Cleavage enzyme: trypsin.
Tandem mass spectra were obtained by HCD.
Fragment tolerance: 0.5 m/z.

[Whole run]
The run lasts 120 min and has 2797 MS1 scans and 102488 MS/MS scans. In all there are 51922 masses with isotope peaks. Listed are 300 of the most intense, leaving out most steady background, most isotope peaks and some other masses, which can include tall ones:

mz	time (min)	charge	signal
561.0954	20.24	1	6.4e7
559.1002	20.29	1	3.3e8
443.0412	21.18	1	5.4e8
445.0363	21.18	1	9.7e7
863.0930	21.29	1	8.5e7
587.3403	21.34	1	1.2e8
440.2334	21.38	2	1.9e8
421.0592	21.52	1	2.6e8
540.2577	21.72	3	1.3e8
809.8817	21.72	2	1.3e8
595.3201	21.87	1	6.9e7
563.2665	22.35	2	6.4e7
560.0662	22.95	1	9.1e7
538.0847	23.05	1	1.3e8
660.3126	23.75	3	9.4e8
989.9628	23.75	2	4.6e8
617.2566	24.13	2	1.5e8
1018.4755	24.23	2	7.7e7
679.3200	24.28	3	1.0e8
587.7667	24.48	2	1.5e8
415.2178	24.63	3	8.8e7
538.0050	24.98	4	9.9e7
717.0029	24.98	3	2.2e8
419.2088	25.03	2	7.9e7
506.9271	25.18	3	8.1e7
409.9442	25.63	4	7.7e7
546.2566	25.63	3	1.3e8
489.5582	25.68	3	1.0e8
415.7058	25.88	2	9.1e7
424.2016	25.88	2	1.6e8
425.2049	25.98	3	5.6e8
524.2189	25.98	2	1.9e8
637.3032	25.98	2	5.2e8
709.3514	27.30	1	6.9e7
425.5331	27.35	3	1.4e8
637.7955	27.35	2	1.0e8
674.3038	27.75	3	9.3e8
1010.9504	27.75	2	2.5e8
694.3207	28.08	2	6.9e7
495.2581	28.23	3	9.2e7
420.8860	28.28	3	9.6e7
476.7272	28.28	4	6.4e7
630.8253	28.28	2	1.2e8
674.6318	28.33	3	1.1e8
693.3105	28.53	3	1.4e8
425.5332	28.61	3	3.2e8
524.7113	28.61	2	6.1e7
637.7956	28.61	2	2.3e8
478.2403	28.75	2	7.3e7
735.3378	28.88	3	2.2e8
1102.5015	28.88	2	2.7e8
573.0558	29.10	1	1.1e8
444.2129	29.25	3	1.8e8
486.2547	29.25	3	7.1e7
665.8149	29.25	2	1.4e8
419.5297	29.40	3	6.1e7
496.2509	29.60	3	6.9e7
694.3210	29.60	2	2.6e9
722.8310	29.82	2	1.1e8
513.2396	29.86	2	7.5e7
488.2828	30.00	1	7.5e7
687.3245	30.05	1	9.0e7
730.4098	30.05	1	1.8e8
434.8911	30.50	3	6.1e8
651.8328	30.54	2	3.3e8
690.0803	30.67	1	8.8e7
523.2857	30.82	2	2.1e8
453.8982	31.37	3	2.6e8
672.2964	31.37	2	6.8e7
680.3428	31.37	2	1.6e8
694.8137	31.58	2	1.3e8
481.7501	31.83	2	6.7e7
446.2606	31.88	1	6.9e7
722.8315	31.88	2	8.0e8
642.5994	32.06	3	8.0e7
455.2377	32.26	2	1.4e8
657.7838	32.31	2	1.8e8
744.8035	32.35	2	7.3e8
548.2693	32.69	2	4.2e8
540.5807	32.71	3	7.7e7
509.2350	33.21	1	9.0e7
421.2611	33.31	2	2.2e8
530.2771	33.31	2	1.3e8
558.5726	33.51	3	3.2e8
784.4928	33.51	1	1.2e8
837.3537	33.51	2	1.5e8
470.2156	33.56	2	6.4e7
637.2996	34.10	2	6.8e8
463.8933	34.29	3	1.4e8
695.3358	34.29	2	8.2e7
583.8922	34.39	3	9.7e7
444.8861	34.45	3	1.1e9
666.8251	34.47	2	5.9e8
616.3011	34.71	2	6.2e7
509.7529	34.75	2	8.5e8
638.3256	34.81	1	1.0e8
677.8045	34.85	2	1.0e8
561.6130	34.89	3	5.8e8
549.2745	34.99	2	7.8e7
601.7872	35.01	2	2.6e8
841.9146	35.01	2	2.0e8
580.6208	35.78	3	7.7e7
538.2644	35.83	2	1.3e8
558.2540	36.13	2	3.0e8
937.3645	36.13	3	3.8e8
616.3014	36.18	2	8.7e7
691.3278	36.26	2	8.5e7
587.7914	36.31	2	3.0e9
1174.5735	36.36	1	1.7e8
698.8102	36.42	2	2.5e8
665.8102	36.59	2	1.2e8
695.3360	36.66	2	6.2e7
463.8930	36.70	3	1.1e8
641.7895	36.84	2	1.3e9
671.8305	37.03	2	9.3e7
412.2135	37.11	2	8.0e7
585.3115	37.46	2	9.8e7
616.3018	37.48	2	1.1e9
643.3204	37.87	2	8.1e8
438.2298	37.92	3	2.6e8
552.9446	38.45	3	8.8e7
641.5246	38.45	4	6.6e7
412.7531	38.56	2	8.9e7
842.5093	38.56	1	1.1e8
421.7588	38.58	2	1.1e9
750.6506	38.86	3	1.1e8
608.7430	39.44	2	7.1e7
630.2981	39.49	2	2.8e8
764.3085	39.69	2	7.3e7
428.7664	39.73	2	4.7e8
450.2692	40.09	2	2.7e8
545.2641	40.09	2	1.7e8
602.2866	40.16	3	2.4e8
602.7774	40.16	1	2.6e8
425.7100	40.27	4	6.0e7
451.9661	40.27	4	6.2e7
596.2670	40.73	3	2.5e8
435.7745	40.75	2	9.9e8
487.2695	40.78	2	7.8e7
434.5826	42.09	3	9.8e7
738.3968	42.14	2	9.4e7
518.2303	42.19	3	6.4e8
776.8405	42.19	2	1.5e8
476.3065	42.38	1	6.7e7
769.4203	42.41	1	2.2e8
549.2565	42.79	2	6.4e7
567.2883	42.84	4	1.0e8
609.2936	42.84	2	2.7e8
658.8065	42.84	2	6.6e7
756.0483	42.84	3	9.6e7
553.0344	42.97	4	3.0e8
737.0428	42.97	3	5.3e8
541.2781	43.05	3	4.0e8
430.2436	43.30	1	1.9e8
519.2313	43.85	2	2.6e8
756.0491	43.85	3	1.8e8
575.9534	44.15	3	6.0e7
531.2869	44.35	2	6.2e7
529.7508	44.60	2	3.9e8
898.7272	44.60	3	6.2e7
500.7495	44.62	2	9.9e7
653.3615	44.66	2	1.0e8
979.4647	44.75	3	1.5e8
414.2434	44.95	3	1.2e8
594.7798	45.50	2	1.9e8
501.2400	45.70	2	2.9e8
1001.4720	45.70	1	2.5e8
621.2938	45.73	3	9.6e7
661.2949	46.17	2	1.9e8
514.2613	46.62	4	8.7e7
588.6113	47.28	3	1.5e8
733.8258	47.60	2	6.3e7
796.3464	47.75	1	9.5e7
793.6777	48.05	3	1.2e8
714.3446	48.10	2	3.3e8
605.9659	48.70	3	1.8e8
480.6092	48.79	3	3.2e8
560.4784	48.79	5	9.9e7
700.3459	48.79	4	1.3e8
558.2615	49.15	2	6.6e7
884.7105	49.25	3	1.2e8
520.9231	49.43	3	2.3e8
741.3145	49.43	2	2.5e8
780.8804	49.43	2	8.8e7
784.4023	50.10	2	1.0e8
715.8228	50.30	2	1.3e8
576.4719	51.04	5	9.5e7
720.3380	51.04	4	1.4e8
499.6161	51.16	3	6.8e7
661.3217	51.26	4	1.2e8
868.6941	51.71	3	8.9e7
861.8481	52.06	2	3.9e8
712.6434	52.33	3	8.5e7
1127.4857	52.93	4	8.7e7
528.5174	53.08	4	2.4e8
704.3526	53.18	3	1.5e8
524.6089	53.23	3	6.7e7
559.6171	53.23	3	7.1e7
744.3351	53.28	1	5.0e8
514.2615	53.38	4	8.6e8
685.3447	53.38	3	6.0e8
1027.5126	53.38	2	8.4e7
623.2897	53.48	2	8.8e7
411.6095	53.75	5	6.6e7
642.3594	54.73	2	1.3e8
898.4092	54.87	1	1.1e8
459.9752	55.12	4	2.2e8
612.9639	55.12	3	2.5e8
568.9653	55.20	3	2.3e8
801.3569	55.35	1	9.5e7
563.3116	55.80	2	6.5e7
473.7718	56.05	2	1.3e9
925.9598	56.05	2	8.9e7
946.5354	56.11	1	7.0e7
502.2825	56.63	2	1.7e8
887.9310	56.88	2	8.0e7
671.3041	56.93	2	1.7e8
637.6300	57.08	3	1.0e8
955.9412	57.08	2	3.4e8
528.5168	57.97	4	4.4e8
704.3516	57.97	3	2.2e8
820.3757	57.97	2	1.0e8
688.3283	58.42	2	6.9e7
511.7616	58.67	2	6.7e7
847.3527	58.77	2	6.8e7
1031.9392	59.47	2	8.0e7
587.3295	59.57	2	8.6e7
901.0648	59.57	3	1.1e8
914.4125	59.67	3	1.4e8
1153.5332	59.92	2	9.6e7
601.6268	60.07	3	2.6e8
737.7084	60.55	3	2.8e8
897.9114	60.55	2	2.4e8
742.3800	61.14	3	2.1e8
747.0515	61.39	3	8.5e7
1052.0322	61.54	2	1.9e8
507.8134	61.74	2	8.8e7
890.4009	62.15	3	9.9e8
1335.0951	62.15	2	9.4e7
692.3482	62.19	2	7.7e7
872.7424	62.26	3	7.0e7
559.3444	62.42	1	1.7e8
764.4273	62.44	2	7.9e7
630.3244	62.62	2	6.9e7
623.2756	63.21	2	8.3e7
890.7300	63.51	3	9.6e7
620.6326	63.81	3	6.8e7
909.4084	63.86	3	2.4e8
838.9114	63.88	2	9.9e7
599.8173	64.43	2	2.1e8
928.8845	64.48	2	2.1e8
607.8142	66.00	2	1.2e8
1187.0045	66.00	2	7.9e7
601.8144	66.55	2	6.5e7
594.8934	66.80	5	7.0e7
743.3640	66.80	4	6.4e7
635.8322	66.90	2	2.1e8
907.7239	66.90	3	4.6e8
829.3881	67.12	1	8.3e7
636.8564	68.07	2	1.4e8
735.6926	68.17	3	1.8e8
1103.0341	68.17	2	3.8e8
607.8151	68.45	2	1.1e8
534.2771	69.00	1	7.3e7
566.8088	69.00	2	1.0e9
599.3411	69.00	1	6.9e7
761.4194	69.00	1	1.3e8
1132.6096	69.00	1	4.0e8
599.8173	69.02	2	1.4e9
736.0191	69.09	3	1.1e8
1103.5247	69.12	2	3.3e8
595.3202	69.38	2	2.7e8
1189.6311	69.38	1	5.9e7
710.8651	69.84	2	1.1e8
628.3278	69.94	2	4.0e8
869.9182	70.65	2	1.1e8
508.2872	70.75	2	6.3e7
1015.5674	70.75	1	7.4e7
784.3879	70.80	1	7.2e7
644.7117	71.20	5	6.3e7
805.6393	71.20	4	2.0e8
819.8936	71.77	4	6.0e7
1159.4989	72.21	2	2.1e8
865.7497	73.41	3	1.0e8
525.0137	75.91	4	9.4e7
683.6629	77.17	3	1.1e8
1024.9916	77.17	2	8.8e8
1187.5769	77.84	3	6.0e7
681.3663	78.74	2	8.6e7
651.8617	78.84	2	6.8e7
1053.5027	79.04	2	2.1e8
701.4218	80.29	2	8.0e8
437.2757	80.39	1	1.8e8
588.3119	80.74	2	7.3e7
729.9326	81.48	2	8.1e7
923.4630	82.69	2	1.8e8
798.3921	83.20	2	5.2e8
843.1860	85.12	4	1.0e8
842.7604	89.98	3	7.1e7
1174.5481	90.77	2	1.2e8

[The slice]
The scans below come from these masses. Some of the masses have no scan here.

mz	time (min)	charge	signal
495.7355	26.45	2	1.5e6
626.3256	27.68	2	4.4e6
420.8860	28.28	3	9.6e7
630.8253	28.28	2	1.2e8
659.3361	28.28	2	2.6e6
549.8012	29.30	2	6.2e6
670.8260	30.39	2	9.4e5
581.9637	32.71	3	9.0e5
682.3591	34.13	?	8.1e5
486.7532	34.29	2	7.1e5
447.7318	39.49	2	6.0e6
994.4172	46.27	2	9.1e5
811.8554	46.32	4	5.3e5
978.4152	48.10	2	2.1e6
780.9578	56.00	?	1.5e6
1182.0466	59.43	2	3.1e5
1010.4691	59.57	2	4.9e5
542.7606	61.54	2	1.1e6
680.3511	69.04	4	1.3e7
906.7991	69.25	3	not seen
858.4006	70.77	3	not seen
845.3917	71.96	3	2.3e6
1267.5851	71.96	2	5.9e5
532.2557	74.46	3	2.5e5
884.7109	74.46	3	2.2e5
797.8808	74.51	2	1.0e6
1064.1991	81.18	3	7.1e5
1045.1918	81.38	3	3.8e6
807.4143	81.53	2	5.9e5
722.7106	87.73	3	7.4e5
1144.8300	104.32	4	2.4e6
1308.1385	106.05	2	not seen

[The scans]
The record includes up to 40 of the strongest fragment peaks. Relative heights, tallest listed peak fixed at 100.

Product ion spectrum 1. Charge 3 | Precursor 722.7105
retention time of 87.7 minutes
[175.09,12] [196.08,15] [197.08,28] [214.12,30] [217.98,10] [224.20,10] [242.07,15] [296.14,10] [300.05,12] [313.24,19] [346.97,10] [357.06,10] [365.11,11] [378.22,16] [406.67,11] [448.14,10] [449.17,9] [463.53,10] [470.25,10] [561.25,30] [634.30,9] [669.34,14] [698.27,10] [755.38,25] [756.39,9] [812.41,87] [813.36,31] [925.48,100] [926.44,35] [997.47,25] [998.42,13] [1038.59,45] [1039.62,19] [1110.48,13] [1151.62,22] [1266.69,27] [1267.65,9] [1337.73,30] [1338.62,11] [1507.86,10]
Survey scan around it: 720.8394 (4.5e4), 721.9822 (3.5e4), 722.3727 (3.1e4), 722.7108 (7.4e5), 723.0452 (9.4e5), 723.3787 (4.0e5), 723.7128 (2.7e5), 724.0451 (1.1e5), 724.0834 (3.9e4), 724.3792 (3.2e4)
Best match: QLAC[+57.0215]GEGLADLIIGH[+57.0215]LC[+57.0215]IR
Confidence: 90%
Marked peaks:
ion	m/z
y(1)	175.09
a(2)	214.12
b(2)-H2O	224.20
b(2)	242.07
b(3)-NH3	296.14
b(3)	313.24
y(5)²⁺	378.22
y(6)²⁺	406.67
y(3)	448.14
y(7)²⁺	463.53
y(4)	561.25
y(10)²⁺	634.30
b(7)-H2O	698.27
y(5)	755.38
y(5) isotope	756.39
y(6)	812.41
y(6) isotope	813.36
y(7)	925.48
y(7) isotope	926.44
b(10)-H2O	997.47
b(10)-H2O isotope	998.42
y(8)	1038.59
y(8) isotope	1039.62
b(11)-H2O	1110.48
y(9)	1151.62
y(10)	1266.69
y(10) isotope	1267.65
y(11)	1337.73
y(11) isotope	1338.62
y(13)	1507.86

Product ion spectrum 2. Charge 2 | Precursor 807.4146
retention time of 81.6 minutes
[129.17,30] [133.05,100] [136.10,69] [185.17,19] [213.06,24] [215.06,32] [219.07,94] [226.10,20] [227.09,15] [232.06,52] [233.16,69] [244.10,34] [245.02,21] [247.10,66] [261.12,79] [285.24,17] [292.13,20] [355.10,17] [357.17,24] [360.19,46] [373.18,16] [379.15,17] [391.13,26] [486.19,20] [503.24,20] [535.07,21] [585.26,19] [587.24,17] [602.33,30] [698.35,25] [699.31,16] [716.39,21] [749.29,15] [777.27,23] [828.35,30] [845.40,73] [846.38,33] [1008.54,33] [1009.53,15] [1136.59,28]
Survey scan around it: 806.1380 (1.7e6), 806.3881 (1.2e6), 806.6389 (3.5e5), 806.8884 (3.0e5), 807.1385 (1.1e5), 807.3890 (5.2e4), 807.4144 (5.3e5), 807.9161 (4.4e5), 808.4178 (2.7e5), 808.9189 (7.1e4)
Best match: FLVLENEYQVFVN
Confidence: 99%
Marked peaks:
ion	m/z
y(1)	133.05
immonium Y	136.10
y(2)-NH3	215.06
y(2)	232.06
a(2)	233.16
b(2)	261.12
b(3)	360.19
y(3)	379.15
b(5)-NH3	585.26
b(5)	602.33
b(6)-H2O	698.35
b(6)	716.39
b(7)-NH3	828.35
b(7)	845.40
b(7) isotope	846.38
b(8)	1008.54
b(8) isotope	1009.53
b(9)	1136.59

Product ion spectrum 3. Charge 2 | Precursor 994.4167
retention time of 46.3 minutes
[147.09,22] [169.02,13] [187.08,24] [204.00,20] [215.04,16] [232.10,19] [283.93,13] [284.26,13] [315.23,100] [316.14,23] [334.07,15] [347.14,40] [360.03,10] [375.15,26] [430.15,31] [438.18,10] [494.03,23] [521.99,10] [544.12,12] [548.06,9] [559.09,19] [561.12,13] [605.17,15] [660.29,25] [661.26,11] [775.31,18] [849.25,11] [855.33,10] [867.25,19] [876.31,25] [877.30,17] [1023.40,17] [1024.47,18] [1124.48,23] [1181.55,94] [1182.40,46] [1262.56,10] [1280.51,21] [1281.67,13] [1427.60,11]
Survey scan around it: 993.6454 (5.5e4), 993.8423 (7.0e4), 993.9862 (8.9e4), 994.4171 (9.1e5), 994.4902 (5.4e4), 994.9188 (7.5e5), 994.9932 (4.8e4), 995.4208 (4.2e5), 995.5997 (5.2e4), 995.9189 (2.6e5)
Best match: DVC[+57.0215]ADM[+15.9949]VGTFTDTEDPAK
Confidence: 99%
Marked peaks:
ion	m/z
y(1)	147.09
a(2)	187.08
b(2)	215.04
y(3)	315.23
a(3)	347.14
b(3)	375.15
y(4)	430.15
b(5)-NH3	544.12
y(5)	559.09
b(5)	561.12
y(6)	660.29
y(6) isotope	661.26
y(7)	775.31
y(8)	876.31
y(8) isotope	877.30
y(9)	1023.40
y(10)	1124.48
y(11)	1181.55
y(11) isotope	1182.40
y(12)-H2O	1262.56
y(12)	1280.51
y(12) isotope	1281.67
y(13)	1427.60

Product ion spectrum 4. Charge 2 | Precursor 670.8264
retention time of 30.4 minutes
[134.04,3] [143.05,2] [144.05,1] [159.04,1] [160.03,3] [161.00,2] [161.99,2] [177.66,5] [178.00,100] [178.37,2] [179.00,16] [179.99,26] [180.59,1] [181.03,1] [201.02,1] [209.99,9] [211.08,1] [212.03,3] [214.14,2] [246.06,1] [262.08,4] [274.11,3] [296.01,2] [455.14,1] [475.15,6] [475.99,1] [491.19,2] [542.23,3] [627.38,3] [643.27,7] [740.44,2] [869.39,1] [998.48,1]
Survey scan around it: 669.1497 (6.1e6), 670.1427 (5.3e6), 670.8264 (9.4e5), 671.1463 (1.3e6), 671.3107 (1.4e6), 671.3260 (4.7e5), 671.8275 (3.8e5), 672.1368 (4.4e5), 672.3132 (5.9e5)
Best match: AAAEEEITHDVR
Confidence: 90%
Marked peaks:
ion	m/z
b(3)	214.14
y(2)	274.11
y(5)	627.38

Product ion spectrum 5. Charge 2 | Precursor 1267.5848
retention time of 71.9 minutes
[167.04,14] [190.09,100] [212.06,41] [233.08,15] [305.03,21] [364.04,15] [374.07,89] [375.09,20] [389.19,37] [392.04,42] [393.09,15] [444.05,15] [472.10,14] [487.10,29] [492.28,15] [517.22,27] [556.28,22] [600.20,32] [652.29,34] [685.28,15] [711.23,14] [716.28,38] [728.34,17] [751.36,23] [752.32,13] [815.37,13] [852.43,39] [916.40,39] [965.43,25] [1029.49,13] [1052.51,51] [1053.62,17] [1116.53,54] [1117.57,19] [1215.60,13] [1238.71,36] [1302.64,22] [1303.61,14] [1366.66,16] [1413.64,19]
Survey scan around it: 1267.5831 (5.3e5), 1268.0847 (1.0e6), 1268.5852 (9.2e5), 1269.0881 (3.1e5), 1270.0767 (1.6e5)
Best match: [+42.0106]-M[+15.9949]DSLPNPYQQSVSLTVC[+57.0215]YM[+15.9949]VK
Confidence: 99%
Marked peaks:
ion	m/z
b(1)	190.09
b(2)	305.03
a(3)	364.04
b(3)-H2O	374.07
b(3)-H2O isotope	375.09
b(3)	392.04
b(4)-H2O	487.10
y(4)	556.28
y(11)²⁺	652.29
y(5) or b(6)	716.28
y(6)	815.37
y(14)-H2O²⁺	852.43
y(7)	916.40
y(8)	1029.49
y(9)	1116.53
y(9) isotope	1117.57
y(10)	1215.60
y(11)	1302.64
y(11) isotope	1303.61
y(12)-NH3	1413.64

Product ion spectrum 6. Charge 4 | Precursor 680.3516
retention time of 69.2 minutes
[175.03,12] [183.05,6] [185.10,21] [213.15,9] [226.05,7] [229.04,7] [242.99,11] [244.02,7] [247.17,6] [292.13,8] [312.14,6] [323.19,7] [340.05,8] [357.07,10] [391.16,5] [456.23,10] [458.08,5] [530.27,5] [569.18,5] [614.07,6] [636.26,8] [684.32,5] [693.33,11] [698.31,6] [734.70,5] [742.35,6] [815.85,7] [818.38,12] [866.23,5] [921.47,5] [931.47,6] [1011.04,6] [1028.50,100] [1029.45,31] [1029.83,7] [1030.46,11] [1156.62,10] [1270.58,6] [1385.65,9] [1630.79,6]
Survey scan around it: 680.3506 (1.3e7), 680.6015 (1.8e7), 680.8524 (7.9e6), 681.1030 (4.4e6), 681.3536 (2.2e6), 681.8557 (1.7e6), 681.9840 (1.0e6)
Best match: LVLENEYQVFVNNKPIC[+57.0215]QFAHR
Confidence: 99%
Marked peaks:
ion	m/z
y(1)	175.03
a(2)	185.10
b(2)	213.15
y(2)	312.14
y(4)	530.27
b(5)	569.18
y(10)²⁺	636.26
y(11)²⁺	693.33
b(6)	698.31
y(12)²⁺	742.35
y(13)²⁺	815.85
y(6)	818.38
y(7)	931.47
y(16)²⁺	1011.04
y(8)	1028.50
y(8) isotope	1029.45
y(9)	1156.62
y(10)	1270.58
y(13)	1630.79

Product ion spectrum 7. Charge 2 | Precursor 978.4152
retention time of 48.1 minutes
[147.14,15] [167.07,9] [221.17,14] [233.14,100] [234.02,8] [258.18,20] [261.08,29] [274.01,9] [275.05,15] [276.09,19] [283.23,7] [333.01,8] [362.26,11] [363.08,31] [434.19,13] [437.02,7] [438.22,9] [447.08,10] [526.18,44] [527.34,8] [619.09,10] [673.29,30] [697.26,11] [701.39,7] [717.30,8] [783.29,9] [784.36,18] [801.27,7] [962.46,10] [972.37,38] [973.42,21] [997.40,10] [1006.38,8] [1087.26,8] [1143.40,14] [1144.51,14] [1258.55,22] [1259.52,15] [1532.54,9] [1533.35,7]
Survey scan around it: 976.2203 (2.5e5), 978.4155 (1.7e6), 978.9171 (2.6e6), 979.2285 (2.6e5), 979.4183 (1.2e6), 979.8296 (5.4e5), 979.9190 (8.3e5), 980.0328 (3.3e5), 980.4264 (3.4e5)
Best match: FIYGGC[+57.0215]NGN[+0.9840]GNQFYSEK
Confidence: 55%
Also possible: FIYGGC[+57.0215]NGNGN[+0.9840]QFYSEK (prob. 35%); FIYGGC[+57.0215]N[+0.9840]GNGNQFYSEK (prob. 5%)
Marked peaks (first sequence):
ion	m/z
y(1)	147.14
a(2)	233.14
y(2)-H2O	258.18
b(2)	261.08
y(2)	276.09
y(3)	363.08
y(4)	526.18
y(4) isotope	527.34
y(5)	673.29
y(6)-H2O	783.29
a(7) or y(6)-NH3	784.36
y(6)	801.27
y(8)	972.37
y(8) isotope	973.42
y(9)	1087.26
y(11)	1258.55
y(11) isotope	1259.52
y(14)	1532.54
y(14) isotope	1533.35

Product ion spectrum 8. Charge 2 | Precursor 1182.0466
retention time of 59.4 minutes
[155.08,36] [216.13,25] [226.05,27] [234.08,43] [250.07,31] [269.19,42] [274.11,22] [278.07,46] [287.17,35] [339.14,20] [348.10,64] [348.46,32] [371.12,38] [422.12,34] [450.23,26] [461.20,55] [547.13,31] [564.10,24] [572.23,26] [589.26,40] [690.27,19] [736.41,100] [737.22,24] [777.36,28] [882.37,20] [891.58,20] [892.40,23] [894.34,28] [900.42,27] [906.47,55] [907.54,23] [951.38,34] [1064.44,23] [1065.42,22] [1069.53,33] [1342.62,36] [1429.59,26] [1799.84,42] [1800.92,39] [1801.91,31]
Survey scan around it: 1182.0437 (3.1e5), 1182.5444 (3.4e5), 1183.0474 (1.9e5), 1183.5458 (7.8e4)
Best match: ATNYNPGSESTD[+57.0215]YGIFQINSK
Confidence: 70%
Marked peaks:
ion	m/z
b(2)-H2O	155.08
y(2)-H2O	216.13
y(2)	234.08
b(3)	287.17
y(3)	348.10
b(4)	450.23
y(4)	461.20
b(5)-NH3	547.13
b(5)	564.10
y(5)-NH3	572.23
y(5)	589.26
a(7)	690.27
y(6)	736.41
y(6) isotope	737.22
a(8)	777.36
y(16)-H2O²⁺	891.58
y(16)²⁺	900.42
y(8)	906.47
y(8) isotope	907.54
y(9)	1069.53
y(11)	1342.62
y(12)	1429.59
y(16)	1799.84
y(16) isotope	1800.92

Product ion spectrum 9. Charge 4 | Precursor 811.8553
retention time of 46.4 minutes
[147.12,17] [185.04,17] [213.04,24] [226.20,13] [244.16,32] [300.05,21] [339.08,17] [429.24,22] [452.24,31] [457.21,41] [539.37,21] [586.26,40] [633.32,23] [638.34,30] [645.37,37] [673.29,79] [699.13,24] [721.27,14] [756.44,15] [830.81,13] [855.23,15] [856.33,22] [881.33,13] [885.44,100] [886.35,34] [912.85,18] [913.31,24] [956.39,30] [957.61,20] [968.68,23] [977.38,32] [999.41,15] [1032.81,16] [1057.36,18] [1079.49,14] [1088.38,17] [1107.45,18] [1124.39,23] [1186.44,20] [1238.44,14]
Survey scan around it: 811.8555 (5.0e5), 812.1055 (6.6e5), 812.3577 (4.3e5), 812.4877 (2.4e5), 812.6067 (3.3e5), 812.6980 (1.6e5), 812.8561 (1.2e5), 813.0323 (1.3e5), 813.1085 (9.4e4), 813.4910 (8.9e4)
Best match: unassigned

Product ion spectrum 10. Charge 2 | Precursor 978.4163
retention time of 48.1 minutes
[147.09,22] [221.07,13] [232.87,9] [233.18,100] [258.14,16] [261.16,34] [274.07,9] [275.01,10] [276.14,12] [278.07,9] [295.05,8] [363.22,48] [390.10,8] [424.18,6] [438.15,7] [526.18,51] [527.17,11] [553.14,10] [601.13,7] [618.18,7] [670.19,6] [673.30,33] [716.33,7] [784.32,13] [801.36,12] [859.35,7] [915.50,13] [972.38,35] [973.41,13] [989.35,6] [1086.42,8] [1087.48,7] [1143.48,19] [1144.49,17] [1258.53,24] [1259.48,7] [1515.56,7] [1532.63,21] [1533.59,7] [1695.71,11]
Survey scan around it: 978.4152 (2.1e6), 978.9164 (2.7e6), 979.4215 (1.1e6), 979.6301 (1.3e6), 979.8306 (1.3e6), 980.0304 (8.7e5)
Best match: FIYGGC[+57.0215]NGN[+0.9840]GNQFYSEK
Confidence: 55%
Also possible: FIYGGC[+57.0215]N[+0.9840]GNGNQFYSEK (prob. 35%); FIYGGC[+57.0215]NGNGN[+0.9840]QFYSEK (prob. 5%)
Marked peaks (first sequence):
ion	m/z
y(1)	147.09
a(2)	233.18
y(2)-H2O	258.14
b(2)	261.16
y(2)	276.14
y(3)	363.22
b(3)	424.18
y(4)	526.18
y(4) isotope	527.17
a(6)	670.19
y(5)	673.30
a(7) or y(6)-NH3	784.32
y(6)	801.36
y(7)	915.50
y(8)	972.38
y(8) isotope	973.41
y(10)	1144.49
y(11)	1258.53
y(11) isotope	1259.48
y(14)-NH3	1515.56
y(14)	1532.63
y(14) isotope	1533.59
y(15)	1695.71

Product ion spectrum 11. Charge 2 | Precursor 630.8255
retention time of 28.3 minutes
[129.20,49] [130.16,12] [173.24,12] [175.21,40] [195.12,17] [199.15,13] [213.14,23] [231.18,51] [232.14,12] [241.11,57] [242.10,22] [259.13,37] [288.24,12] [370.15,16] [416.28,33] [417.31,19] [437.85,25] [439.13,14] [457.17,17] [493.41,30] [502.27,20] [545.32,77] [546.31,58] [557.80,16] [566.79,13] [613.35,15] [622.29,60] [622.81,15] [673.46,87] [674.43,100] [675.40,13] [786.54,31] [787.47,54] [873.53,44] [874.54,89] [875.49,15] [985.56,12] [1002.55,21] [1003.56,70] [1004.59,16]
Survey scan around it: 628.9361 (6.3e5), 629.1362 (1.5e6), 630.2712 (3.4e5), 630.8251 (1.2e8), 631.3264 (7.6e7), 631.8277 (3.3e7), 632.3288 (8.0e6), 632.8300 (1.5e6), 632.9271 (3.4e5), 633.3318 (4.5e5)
Best match: EEESLKEQLR
Confidence: 99%
Marked peaks:
ion	m/z
y(1)	175.21
a(2)	231.18
b(2)-H2O	241.11
b(2)	259.13
y(2)	288.24
b(3)-H2O	370.15
y(3)	416.28
b(4)-H2O	457.17
y(8)²⁺	502.27
y(4)	545.32
y(9)²⁺	566.79
precursor-NH3²⁺	622.81
y(5)	673.46
y(6)	786.54
y(7)	873.53
y(8)-NH3	985.56
y(8)	1002.55

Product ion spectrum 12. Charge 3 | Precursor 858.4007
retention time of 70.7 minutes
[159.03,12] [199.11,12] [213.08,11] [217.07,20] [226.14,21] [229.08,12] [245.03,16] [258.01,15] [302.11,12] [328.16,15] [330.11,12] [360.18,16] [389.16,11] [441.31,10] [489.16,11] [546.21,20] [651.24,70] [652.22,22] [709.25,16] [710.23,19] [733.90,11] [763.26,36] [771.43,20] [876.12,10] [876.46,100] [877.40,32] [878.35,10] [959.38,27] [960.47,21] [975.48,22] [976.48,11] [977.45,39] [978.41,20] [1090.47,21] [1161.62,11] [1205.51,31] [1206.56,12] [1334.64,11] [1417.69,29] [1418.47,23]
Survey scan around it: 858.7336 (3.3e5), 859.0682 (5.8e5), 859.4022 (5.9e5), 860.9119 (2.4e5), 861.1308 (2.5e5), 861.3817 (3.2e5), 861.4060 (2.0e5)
Best match: RPC[+57.0215]FSDLTLDETYVPKPFDGES
Confidence: 90%
Marked peaks:
ion	m/z
y(2)-H2O	217.07
a(2)	226.14
y(4)-H2O	389.16
b(8)²⁺	489.16
b(9)²⁺	546.21
y(6)	651.24
y(6) isotope	652.22
b(12)-H2O²⁺	709.25
b(6)	763.26
y(8) or b(7)	876.46
b(8)-H2O	959.38
b(8)-H2O isotope	960.47
y(9)	975.48
y(9) isotope	976.48
b(8)	977.45
b(8) isotope	978.41
b(9)	1090.47
b(10)	1205.51
b(10) isotope	1206.56
b(11)	1334.64
b(12)-H2O	1417.69

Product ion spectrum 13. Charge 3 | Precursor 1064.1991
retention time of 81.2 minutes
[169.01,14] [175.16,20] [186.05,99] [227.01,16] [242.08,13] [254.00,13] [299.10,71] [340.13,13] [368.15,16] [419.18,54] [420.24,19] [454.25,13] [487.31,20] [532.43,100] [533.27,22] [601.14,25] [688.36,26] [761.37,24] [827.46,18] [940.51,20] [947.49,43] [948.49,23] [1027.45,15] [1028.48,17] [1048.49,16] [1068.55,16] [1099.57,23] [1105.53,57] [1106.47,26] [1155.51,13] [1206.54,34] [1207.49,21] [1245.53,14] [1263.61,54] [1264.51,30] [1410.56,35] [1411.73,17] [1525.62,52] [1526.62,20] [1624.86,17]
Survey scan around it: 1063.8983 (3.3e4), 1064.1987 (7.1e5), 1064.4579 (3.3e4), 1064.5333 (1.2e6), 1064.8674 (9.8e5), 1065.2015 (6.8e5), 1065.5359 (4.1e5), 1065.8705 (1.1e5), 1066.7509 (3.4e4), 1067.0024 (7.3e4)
Best match: ANLLSPFGK[+57.0215]NPELQVDFGTGTGEGGDIPFR
Confidence: 50%
Also possible: ANLLSPFGKNPE[+57.0215]LQVDFGTGTGEGGDIPFR (prob. 15%)
Marked peaks (first sequence):
ion	m/z
b(2)-NH3	169.01
y(1)	175.16
b(2)	186.05
b(3)	299.10
y(3)	419.18
y(3) isotope	420.24
y(4)	532.43
y(4) isotope	533.27
y(7)	761.37
y(9)	947.49
y(9) isotope	948.49
y(10)	1048.49
b(10)	1099.57
y(11)	1105.53
y(11) isotope	1106.47
y(12)	1206.54
y(12) isotope	1207.49
y(13)-H2O	1245.53
y(13)	1263.61
y(13) isotope	1264.51
y(14)	1410.56
y(14) isotope	1411.73
y(15)	1525.62
y(15) isotope	1526.62
y(16)	1624.86

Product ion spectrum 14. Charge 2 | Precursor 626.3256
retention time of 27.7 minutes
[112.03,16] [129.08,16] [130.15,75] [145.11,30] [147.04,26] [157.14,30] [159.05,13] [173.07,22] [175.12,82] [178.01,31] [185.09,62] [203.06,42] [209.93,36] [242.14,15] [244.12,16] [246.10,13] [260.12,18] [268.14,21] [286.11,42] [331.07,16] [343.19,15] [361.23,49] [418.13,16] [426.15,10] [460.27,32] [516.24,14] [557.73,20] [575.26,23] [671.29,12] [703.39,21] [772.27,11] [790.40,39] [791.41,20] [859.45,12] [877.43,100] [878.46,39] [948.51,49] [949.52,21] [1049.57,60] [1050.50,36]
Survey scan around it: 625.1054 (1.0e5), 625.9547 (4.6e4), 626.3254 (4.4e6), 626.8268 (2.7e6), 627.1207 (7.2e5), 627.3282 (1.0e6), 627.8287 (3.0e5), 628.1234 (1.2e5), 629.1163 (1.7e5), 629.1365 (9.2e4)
Best match: TTTASSQDVTLK
Confidence: 99%
Marked peaks:
ion	m/z
y(1)-H2O	129.08
y(1)	147.04
a(2)	175.12
b(2)-H2O	185.09
b(2)	203.06
y(2)-H2O	242.14
y(2)	260.12
b(3)-H2O	286.11
y(3)-H2O or y(6)-H2O²⁺	343.19
y(3)	361.23
y(4)	460.27
y(10)-H2O²⁺	516.24
y(5)	575.26
y(6)	703.39
y(7)	790.40
y(7) isotope	791.41
y(8)-H2O	859.45
y(8)	877.43
y(8) isotope	878.46
y(9)	948.51
y(9) isotope	949.52
y(10)	1049.57
y(10) isotope	1050.50

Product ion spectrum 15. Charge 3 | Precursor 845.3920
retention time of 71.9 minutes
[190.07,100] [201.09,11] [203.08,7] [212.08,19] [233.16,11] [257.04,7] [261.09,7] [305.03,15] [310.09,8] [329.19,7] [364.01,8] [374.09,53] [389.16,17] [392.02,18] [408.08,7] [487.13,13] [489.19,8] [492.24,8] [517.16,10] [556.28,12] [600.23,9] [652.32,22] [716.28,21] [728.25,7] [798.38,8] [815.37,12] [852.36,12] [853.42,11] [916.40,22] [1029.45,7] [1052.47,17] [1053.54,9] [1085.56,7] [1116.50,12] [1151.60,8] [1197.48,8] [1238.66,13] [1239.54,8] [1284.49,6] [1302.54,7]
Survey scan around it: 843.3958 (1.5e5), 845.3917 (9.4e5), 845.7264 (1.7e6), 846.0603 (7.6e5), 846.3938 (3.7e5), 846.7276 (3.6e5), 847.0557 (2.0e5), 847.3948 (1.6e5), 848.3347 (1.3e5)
Same neutral mass as scan 5, at another charge and at about the same time. Shared peaks include scan 5's b(2), b(3), y(4), y(6), y(7), y(8), y(9) and y(11)²⁺.
Best match: [+42.0106]-M[+15.9949]DSLPNPYQQSVSLTVC[+57.0215]YM[+15.9949]VK
Confidence: 99%
Marked peaks:
ion	m/z
b(1)	190.07
b(2)	305.03
a(3)	364.01
b(3)-H2O	374.09
b(3)	392.02
y(6)²⁺	408.08
b(4)-H2O	487.13
y(4)	556.28
y(11)²⁺	652.32
y(5) or b(6)	716.28
y(6)-NH3	798.38
y(6)	815.37
y(14)-H2O²⁺	852.36
y(7)	916.40
y(8)	1029.45
y(9)	1116.50
y(10)-H2O	1197.48

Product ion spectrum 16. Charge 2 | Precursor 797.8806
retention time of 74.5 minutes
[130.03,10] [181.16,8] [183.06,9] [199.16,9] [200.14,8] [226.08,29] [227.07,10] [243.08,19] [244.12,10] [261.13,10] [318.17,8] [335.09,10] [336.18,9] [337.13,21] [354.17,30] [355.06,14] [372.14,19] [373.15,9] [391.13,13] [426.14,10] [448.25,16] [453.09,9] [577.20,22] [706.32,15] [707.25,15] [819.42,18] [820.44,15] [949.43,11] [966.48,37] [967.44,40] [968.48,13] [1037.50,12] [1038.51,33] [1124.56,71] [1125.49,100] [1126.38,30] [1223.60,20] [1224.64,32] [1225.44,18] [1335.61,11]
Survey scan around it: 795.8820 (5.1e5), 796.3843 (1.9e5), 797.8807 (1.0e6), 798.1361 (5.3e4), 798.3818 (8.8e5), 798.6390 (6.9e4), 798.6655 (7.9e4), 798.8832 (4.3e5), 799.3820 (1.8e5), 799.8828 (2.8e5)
Best match: ENQVSAFLEEIC[+57.0215]R
Confidence: 99%
Marked peaks:
ion	m/z
b(2)-H2O	226.08
b(2)	244.12
y(2)-NH3	318.17
y(2)	335.09
b(3)-H2O	354.17
b(3)	372.14
y(3)	448.25
b(4)-H2O	453.09
y(4)	577.20
y(5)	706.32
y(6)	819.42
y(7)-NH3	949.43
y(7)	966.48
y(8)	1037.50
y(9)	1124.56
y(10)	1223.60

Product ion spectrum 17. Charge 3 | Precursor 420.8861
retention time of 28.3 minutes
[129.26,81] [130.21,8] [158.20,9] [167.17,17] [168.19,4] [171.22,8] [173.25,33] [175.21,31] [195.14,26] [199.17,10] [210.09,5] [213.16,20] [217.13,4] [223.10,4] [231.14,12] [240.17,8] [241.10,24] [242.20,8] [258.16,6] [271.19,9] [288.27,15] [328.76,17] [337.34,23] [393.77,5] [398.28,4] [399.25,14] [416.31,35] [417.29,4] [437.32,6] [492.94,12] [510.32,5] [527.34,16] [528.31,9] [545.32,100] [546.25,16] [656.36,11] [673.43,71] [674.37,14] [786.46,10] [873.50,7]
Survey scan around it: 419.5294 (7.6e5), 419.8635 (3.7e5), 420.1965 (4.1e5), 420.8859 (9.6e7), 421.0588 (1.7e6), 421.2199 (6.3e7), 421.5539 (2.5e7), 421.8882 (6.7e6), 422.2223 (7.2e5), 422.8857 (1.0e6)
The same neutral mass as scan 11, at another charge and at about the same time. Recurring here: that scan's y(1), y(2), y(3), y(4), y(5), y(6) and y(7).
Best match: EEESLKEQLR
Confidence: 99%
Marked peaks:
ion	m/z
y(1)-NH3	158.20
y(1)	175.21
a(2)	231.14
b(2)-H2O	241.10
y(2)-NH3	271.19
y(2)	288.27
y(5)²⁺	337.34
y(6)²⁺	393.77
y(3)-H2O	398.28
y(3)-NH3	399.25
y(3)	416.31
y(3) isotope	417.29
y(7)²⁺	437.32
y(8)-H2O²⁺	492.94
y(4)-H2O	527.34
y(4)	545.32
y(4) isotope	546.25
y(5)-NH3	656.36
y(5)	673.43
y(5) isotope	674.37
y(6)	786.46
y(7)	873.50

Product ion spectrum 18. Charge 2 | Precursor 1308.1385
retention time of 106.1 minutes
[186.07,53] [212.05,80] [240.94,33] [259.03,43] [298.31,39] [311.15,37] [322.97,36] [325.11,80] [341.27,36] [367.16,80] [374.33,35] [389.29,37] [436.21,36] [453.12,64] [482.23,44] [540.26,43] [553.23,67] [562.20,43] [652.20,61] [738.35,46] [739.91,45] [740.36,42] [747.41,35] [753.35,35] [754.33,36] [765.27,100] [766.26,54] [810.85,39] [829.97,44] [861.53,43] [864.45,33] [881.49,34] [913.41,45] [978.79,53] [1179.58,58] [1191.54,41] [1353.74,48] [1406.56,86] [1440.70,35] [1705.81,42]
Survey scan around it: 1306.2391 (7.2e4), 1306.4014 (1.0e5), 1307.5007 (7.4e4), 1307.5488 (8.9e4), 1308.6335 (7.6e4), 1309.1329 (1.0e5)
Best match: QAEEPNLQSLVSQYFQTVADYGK
Confidence: 90%
Marked peaks:
ion	m/z
y(2)-H2O	186.07
b(3)-H2O	311.15
y(3)	367.16
y(4)	482.23
y(5)	553.23
b(6)-NH3 or y(6)	652.20
y(7)	753.35
a(7)	754.33
b(7)-NH3	765.27
b(7)-NH3 isotope	766.26
y(8)	881.49
y(10)	1191.54
y(12)	1406.56
y(15)	1705.81

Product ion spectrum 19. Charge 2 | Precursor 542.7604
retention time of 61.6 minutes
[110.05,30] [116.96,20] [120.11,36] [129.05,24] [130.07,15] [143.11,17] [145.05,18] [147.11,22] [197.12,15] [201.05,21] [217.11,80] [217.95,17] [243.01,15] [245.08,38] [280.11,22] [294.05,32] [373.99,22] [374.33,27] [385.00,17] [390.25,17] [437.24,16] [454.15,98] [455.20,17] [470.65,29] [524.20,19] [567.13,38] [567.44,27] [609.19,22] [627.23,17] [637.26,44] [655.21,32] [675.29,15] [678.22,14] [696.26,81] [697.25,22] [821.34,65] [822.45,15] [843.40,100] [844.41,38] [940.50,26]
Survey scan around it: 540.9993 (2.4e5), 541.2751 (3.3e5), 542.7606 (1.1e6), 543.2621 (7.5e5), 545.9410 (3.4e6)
Best match: GSPFEIC[+57.0215]FK
Confidence: 99%
Marked peaks:
ion	m/z
a(2)	116.96
immonium F	120.11
y(1)-H2O	129.05
b(2)	145.05
y(1)	147.11
y(2)	294.05
y(3)-NH3	437.24
y(3)	454.15
y(3) isotope	455.20
y(7)²⁺	470.65
y(4)	567.13
y(5)-H2O	678.22
y(5)	696.26
y(5) isotope	697.25
y(6)	843.40
y(6) isotope	844.41
y(7)	940.50

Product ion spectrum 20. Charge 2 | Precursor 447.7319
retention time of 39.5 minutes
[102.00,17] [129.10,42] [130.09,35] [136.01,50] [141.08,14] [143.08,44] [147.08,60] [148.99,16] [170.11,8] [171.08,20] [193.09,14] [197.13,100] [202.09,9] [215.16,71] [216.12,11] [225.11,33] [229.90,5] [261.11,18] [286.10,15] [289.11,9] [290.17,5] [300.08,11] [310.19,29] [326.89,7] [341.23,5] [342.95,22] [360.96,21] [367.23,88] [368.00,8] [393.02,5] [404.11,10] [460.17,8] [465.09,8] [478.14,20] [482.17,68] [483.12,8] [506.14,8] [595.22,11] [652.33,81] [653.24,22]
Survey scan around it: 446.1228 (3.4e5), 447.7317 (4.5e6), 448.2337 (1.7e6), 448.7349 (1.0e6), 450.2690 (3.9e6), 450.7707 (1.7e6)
Best match: ELGLDGYK
Confidence: 99%
Marked peaks:
ion	m/z
a(1)	102.00
y(1)-H2O	129.10
immonium Y	136.01
y(1)	147.08
a(2)	215.16
b(2)-H2O	225.11
b(3)	300.08
y(2)	310.19
y(6)²⁺	326.89
y(3)	367.23
y(4)	482.17
y(4) isotope	483.12
y(5)	595.22
y(6)	652.33
y(6) isotope	653.24

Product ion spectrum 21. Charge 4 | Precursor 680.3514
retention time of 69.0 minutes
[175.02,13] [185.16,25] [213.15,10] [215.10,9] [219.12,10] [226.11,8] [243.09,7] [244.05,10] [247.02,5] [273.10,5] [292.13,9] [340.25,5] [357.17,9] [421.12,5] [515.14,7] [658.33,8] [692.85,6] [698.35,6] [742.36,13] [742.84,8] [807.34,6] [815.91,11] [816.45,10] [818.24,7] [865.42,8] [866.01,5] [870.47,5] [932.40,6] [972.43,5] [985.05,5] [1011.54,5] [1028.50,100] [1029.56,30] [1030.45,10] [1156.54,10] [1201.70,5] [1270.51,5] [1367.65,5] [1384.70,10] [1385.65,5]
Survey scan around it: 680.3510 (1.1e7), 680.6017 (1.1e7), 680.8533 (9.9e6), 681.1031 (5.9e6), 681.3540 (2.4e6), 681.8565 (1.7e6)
The same precursor as scan 6 and at about the same time. The peaks in common include that scan's y(1), y(6), y(8), y(9), y(10), y(11)²⁺, y(12)²⁺ and y(13)²⁺.
Best match: LVLENEYQVFVNNKPIC[+57.0215]QFAHR
Confidence: 99%
Marked peaks:
ion	m/z
y(1)	175.02
a(2)	185.16
b(2)	213.15
y(5)	658.33
y(11)²⁺	692.85
b(6)	698.35
y(12)²⁺	742.36
y(13)²⁺	815.91
y(6)	818.24
y(14)²⁺	865.42
b(8)-NH3	972.43
y(8)	1028.50
y(8) isotope	1029.56
y(9)	1156.54
y(10)	1270.51
y(11)-NH3	1367.65
y(11)	1384.70
y(11) isotope	1385.65

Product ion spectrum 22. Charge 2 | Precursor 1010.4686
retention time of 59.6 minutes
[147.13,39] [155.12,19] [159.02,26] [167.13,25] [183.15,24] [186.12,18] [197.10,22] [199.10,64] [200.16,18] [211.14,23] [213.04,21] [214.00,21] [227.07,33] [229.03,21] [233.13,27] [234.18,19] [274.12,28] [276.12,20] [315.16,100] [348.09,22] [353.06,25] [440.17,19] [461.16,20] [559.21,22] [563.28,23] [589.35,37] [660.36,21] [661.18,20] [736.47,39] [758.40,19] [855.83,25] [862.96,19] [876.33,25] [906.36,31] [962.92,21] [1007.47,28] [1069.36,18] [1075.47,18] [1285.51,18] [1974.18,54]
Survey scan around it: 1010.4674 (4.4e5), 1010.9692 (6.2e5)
Best match: YNPGSESTDYGIFQINSK
Confidence: 99%
Marked peaks:
ion	m/z
y(1)	147.13
y(3)	348.09
y(4)	461.16
y(5)	589.35
y(6)	736.47
y(16)-H2O²⁺	862.96
y(8)	906.36
y(9)	1069.36
y(11)	1285.51

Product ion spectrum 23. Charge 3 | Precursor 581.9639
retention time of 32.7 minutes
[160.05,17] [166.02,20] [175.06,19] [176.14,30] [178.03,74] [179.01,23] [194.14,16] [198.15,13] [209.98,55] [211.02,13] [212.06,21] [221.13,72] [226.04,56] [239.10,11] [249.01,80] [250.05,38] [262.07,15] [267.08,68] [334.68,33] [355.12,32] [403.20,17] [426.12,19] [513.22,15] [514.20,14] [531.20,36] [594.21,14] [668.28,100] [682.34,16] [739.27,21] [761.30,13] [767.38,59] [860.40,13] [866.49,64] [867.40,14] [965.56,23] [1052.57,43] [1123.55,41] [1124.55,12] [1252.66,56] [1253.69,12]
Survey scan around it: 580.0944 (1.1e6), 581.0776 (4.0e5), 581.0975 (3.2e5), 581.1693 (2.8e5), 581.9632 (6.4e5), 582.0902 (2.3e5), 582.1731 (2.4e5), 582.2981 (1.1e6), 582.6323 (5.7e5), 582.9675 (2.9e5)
Best match: EHPQEASVVVHQVER
Confidence: 99%
Marked peaks:
ion	m/z
y(1)	175.06
a(2)	239.10
b(2)	267.08
y(5)²⁺	334.68
y(3)	403.20
y(4)-H2O	513.22
y(4)	531.20
y(5)	668.28
y(12)-NH3²⁺ or y(12)-H2O²⁺	682.34
y(13)²⁺	739.27
b(7)-H2O	761.30
y(6)	767.38
b(8)-H2O	860.40
y(7)	866.49
y(7) isotope	867.40
y(8)	965.56
y(9)	1052.57
y(10)	1123.55
y(10) isotope	1124.55
y(11)	1252.66
y(11) isotope	1253.69

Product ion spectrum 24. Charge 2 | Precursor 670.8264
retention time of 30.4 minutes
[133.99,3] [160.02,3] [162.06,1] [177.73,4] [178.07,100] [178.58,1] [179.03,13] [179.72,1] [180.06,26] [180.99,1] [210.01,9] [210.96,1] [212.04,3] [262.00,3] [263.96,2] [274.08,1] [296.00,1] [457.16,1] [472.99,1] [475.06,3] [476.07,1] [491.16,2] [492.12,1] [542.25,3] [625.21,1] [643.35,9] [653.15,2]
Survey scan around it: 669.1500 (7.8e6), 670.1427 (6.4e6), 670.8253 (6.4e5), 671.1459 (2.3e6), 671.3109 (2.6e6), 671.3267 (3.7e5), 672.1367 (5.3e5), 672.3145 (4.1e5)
Best match: AAAEEEITHDVR
Confidence: 60%
Marked peaks: no ion series assigned

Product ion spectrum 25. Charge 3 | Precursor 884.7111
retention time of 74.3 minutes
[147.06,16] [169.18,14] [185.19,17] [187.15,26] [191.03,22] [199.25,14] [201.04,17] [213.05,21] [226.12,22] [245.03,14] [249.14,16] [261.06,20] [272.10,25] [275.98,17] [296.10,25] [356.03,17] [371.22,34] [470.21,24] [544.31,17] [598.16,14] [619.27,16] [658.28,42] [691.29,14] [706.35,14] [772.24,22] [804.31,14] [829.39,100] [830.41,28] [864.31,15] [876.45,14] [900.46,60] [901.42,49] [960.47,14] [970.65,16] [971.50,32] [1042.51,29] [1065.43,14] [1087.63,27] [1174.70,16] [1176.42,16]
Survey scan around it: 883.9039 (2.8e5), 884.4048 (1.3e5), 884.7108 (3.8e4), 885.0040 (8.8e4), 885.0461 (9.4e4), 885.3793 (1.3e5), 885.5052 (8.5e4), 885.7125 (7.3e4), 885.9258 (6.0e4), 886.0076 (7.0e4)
Best match: MSC[+57.0215]VDINEC[+57.0215]DEAE[+57.0215]AAAPLC[+57.0215]VNAR
Confidence: 10%
Also possible: MSC[+57.0215]VDINEC[+57.0215]D[+57.0215]EAEAAAPLC[+57.0215]VNAR (prob. 10%); MSC[+57.0215]VDINEC[+57.0215]DE[+57.0215]AEAAAPLC[+57.0215]VNAR (prob. 10%); MSC[+57.0215]VDINE[+57.0215]C[+57.0215]DEAEAAAPLC[+57.0215]VNAR (prob. 5%)
Marked peaks (first sequence):
ion	m/z
a(2)	191.03
b(2)-H2O	201.04
y(5)	619.27
b(6)	706.35
y(14)²⁺	772.24
y(7)	829.39
y(7) isotope	830.41
y(8)	900.46
y(9)	971.50
y(10)	1042.51

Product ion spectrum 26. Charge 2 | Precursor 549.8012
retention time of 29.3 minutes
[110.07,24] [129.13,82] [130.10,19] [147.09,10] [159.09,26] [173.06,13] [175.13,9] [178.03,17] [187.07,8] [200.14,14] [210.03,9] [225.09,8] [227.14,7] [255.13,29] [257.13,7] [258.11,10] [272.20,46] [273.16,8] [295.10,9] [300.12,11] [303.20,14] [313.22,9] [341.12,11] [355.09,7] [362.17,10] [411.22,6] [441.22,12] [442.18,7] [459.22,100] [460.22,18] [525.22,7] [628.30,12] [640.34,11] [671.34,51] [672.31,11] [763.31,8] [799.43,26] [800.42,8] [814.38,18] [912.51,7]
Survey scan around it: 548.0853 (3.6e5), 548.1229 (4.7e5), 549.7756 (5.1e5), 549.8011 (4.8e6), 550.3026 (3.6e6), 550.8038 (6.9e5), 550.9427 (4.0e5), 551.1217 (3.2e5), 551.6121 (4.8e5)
Best match: WLKPDPSQK
Confidence: 99%
Marked peaks:
ion	m/z
y(1)-H2O	129.13
y(1)	147.09
y(2)-H2O	257.13
y(2)-NH3	258.11
a(2)	272.20
b(2)	300.12
y(3)	362.17
b(3)-NH3	411.22
y(4)-H2O	441.22
y(4)	459.22
y(4) isotope	460.22
b(4)	525.22
b(5)	640.34
y(6)	671.34
y(6) isotope	672.31
y(7)	799.43
y(7) isotope	800.42
y(8)	912.51

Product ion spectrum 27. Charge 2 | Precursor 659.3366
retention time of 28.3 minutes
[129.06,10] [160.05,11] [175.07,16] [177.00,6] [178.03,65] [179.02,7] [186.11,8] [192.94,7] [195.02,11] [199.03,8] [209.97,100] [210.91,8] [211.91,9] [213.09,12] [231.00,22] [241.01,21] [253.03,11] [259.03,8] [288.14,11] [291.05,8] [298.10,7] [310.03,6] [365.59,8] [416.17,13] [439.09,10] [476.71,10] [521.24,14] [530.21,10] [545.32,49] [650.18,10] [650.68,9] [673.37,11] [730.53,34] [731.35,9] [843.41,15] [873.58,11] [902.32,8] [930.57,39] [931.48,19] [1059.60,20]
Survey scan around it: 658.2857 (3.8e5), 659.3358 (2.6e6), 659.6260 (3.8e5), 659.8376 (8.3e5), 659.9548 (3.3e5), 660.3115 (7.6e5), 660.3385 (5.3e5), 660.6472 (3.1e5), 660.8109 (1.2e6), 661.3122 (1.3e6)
Compared with scan 17, the neutral mass is about 57.02 Da heavier. Shared peaks include scan 17's y(1), y(2), y(3) and y(4). Moved by the same mass, divided by the ion's charge: that scan's y(5) to 730.53, y(5)²⁺ to 365.59, y(6) to 843.41, y(7) to 930.57.
Best match: EEESLK[+57.0215]EQLR
Confidence: 70%
Marked peaks:
ion	m/z
y(1)	175.07
a(2)	231.00
b(2)-H2O	241.01
b(2)	259.03
y(2)	288.14
y(5)²⁺	365.59
y(3)	416.17
y(8)²⁺	530.21
y(4)	545.32
precursor-H2O²⁺	650.18
y(5)	730.53
y(5) isotope	731.35
y(6)	843.41
b(7)	902.32
y(7)	930.57
y(7) isotope	931.48
y(8)	1059.60

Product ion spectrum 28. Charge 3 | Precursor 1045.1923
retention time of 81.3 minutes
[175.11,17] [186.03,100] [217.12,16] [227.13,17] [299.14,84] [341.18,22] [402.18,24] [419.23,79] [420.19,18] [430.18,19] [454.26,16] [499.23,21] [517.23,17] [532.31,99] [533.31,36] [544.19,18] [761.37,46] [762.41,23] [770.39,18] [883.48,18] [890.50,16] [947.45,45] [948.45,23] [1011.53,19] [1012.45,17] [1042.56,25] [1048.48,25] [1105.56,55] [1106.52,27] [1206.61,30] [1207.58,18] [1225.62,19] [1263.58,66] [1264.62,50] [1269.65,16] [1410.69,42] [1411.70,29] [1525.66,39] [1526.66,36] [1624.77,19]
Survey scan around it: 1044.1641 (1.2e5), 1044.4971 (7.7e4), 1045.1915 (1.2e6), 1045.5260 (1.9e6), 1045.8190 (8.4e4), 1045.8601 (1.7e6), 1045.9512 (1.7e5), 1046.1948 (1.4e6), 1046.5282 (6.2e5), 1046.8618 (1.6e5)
Best match: ANLLSPFGKNPELQVDFGTGTGEGGDIPFR
Confidence: 99%
Marked peaks:
ion	m/z
y(1)	175.11
b(2)	186.03
b(3)	299.14
y(3)-NH3	402.18
y(3)	419.23
y(3) isotope	420.19
b(5)	499.23
y(4)	532.31
y(4) isotope	533.31
y(7)	761.37
y(7) isotope	762.41
y(8)	890.50
y(9)	947.45
y(9) isotope	948.45
b(10)	1042.56
y(10)	1048.48
y(11)	1105.56
y(11) isotope	1106.52
y(12)	1206.61
y(12) isotope	1207.58
y(13)	1263.58
y(13) isotope	1264.62
y(24)²⁺	1269.65
y(14)	1410.69
y(14) isotope	1411.70
y(15)	1525.66
y(15) isotope	1526.66
y(16)	1624.77

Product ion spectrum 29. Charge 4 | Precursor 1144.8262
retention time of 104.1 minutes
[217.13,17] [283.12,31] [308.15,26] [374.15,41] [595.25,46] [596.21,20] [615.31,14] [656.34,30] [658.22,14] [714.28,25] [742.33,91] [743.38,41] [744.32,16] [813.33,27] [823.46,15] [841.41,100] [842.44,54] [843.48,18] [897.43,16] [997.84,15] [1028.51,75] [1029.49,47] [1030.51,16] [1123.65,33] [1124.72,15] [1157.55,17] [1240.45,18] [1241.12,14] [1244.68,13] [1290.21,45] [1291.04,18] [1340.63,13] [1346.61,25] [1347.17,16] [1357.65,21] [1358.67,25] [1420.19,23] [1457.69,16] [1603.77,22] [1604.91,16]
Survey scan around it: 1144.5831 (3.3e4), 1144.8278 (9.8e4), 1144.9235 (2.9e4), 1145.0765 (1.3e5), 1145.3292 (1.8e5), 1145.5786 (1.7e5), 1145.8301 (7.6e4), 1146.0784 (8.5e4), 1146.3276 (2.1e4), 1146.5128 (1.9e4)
Best match: VRTDAFMPGQSFELRFLVLENEYQVFVN[+0.9840]SKPIC[+57.0215]QFAHR picked at isotope +2
Confidence: 30%
Also possible: VRTDAFMPGQSFELRFLVLEN[+0.9840]EYQVFVNSKPIC[+57.0215]QFAHR picked at isotope +2 (prob. 30%); VRTDAFMPGQSFELRFLVLENEYQVFVNSKPIC[+57.0215]Q[+0.9840]FAHR picked at isotope +2 (prob. 15%); VRTDAFMPGQSFELRFLVLENEYQ[+0.9840]VFVNSKPIC[+57.0215]QFAHR picked at isotope +2 (prob. 5%)
Marked peaks (first sequence):
ion	m/z
y(5)	658.22
y(8)	1028.51
y(8) isotope	1029.49
y(20)²⁺	1240.45
y(21)²⁺	1290.21
y(11)-H2O	1340.63
y(22)²⁺	1346.61
y(11)	1358.67
y(23)²⁺	1420.19
y(12)	1457.69

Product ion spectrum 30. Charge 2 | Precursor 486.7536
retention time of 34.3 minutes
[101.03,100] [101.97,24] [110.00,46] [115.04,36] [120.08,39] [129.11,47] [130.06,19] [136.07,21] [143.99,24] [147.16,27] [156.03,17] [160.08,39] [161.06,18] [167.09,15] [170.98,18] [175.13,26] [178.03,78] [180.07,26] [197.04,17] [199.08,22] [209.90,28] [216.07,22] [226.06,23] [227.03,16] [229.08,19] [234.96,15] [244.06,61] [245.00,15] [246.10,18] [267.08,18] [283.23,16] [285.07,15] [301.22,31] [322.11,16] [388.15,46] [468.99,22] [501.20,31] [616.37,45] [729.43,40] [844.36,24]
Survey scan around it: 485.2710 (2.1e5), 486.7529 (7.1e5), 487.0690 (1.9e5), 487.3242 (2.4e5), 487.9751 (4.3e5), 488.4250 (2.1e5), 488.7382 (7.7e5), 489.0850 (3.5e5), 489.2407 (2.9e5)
Best match: AD[+57.0215]IDISGPK
Confidence: 65%
Also possible: [+57.0215]-ADIDISGPK (prob. 25%)
Marked peaks (first sequence):
ion	m/z
y(1)-H2O	129.11
y(1)	147.16
a(2)	216.07
b(2)-H2O	226.06
b(2)	244.06
y(3)-H2O	283.23
y(3)	301.22
y(4)	388.15
y(5)	501.20
y(6)	616.37
y(7)	729.43

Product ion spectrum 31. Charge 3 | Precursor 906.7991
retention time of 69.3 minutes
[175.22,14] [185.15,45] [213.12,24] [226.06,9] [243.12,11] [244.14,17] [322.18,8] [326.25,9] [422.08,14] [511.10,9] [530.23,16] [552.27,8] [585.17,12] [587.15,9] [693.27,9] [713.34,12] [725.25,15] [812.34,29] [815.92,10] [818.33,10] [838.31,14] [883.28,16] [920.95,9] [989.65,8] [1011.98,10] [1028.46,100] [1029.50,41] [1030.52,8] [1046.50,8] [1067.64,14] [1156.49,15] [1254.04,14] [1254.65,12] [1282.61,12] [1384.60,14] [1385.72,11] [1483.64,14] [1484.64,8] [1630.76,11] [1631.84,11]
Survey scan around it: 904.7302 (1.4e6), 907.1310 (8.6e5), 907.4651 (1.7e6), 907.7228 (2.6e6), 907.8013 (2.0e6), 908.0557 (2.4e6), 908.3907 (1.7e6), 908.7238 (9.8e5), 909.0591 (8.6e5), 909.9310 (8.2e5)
Same neutral mass as scan 21, in a different charge state and at about the same time. Shared peaks include scan 21's b(2), y(1), y(6), y(8), y(9), y(11), y(11)²⁺ and y(13)²⁺.
Best match: LVLENEYQVFVNNKPIC[+57.0215]QFAHR
Confidence: 99%
Marked peaks:
ion	m/z
y(1)	175.22
a(2)	185.15
b(2)	213.12
b(3)	326.25
y(4)	530.23
b(5)-NH3	552.27
y(11)²⁺	693.27
b(12)²⁺	725.25
y(13)²⁺	815.92
y(6)	818.33
y(15)-NH3²⁺ or y(15)-H2O²⁺	920.95
y(8)	1028.46
y(8) isotope	1029.50
y(9)	1156.49
y(20)²⁺	1254.04
y(11)	1384.60
y(11) isotope	1385.72
y(12)	1483.64
y(12) isotope	1484.64
y(13)	1630.76
y(13) isotope	1631.84

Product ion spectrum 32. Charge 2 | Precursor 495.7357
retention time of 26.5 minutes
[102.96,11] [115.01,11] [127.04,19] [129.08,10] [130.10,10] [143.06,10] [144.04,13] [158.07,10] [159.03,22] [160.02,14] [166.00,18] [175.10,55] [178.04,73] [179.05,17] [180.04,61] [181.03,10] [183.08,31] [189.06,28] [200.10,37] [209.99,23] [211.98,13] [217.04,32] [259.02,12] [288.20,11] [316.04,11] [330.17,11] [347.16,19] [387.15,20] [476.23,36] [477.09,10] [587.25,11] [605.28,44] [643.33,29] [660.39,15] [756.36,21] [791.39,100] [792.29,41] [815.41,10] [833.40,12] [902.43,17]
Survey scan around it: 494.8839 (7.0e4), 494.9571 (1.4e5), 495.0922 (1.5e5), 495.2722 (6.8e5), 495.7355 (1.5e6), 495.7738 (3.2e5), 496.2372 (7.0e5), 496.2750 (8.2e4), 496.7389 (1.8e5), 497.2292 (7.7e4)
Best match: AQWEEATR
Confidence: 99%
Marked peaks:
ion	m/z
y(1)-NH3	158.07
immonium W	159.03
y(1)	175.10
b(2)-NH3	183.08
b(2)	200.10
y(3)-NH3	330.17
y(3)	347.16
y(4)	476.23
y(4) isotope	477.09
y(5)-H2O	587.25
y(5)	605.28
y(6)	791.39
y(6) isotope	792.29
y(7)-NH3	902.43

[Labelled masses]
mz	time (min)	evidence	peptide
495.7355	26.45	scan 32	AQWEEATR
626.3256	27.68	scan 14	TTTASSQDVTLK
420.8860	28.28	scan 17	EEESLKEQLR
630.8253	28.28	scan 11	EEESLKEQLR
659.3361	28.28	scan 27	EEESLK[+57.0215]EQLR (uncertain)
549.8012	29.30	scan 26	WLKPDPSQK
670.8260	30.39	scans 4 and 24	AAAEEEITHDVR
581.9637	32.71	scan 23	EHPQEASVVVHQVER
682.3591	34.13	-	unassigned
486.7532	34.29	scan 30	AD[+57.0215]IDISGPK (site uncertain)
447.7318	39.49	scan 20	ELGLDGYK
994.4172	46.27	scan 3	DVC[+57.0215]ADM[+15.9949]VGTFTDTEDPAK
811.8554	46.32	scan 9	unassigned
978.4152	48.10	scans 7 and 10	FIYGGC[+57.0215]NGN[+0.9840]GNQFYSEK (site uncertain)
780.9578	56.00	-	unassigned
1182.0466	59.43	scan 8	ATNYNPGSESTD[+57.0215]YGIFQINSK (uncertain)
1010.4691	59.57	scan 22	YNPGSESTDYGIFQINSK
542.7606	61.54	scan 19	GSPFEIC[+57.0215]FK
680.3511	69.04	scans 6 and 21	LVLENEYQVFVNNKPIC[+57.0215]QFAHR
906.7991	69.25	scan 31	LVLENEYQVFVNNKPIC[+57.0215]QFAHR
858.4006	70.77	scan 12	RPC[+57.0215]FSDLTLDETYVPKPFDGES
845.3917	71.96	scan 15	[+42.0106]-M[+15.9949]DSLPNPYQQSVSLTVC[+57.0215]YM[+15.9949]VK
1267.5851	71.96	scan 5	[+42.0106]-M[+15.9949]DSLPNPYQQSVSLTVC[+57.0215]YM[+15.9949]VK
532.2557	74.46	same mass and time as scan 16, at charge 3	ENQVSAFLEEIC[+57.0215]R
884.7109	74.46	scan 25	MSC[+57.0215]VDINEC[+57.0215]DEAE[+57.0215]AAAPLC[+57.0215]VNAR (only a guess)
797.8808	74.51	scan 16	ENQVSAFLEEIC[+57.0215]R
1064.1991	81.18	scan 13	ANLLSPFGK[+57.0215]NPELQVDFGTGTGEGGDIPFR (uncertain)
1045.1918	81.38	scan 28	ANLLSPFGKNPELQVDFGTGTGEGGDIPFR
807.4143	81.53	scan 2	FLVLENEYQVFVN
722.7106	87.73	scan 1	QLAC[+57.0215]GEGLADLIIGH[+57.0215]LC[+57.0215]IR
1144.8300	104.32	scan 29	VRTDAFMPGQSFELRFLVLENEYQVFVN[+0.9840]SKPIC[+57.0215]QFAHR picked at isotope +2 (uncertain)
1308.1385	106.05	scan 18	QAEEPNLQSLVSQYFQTVADYGK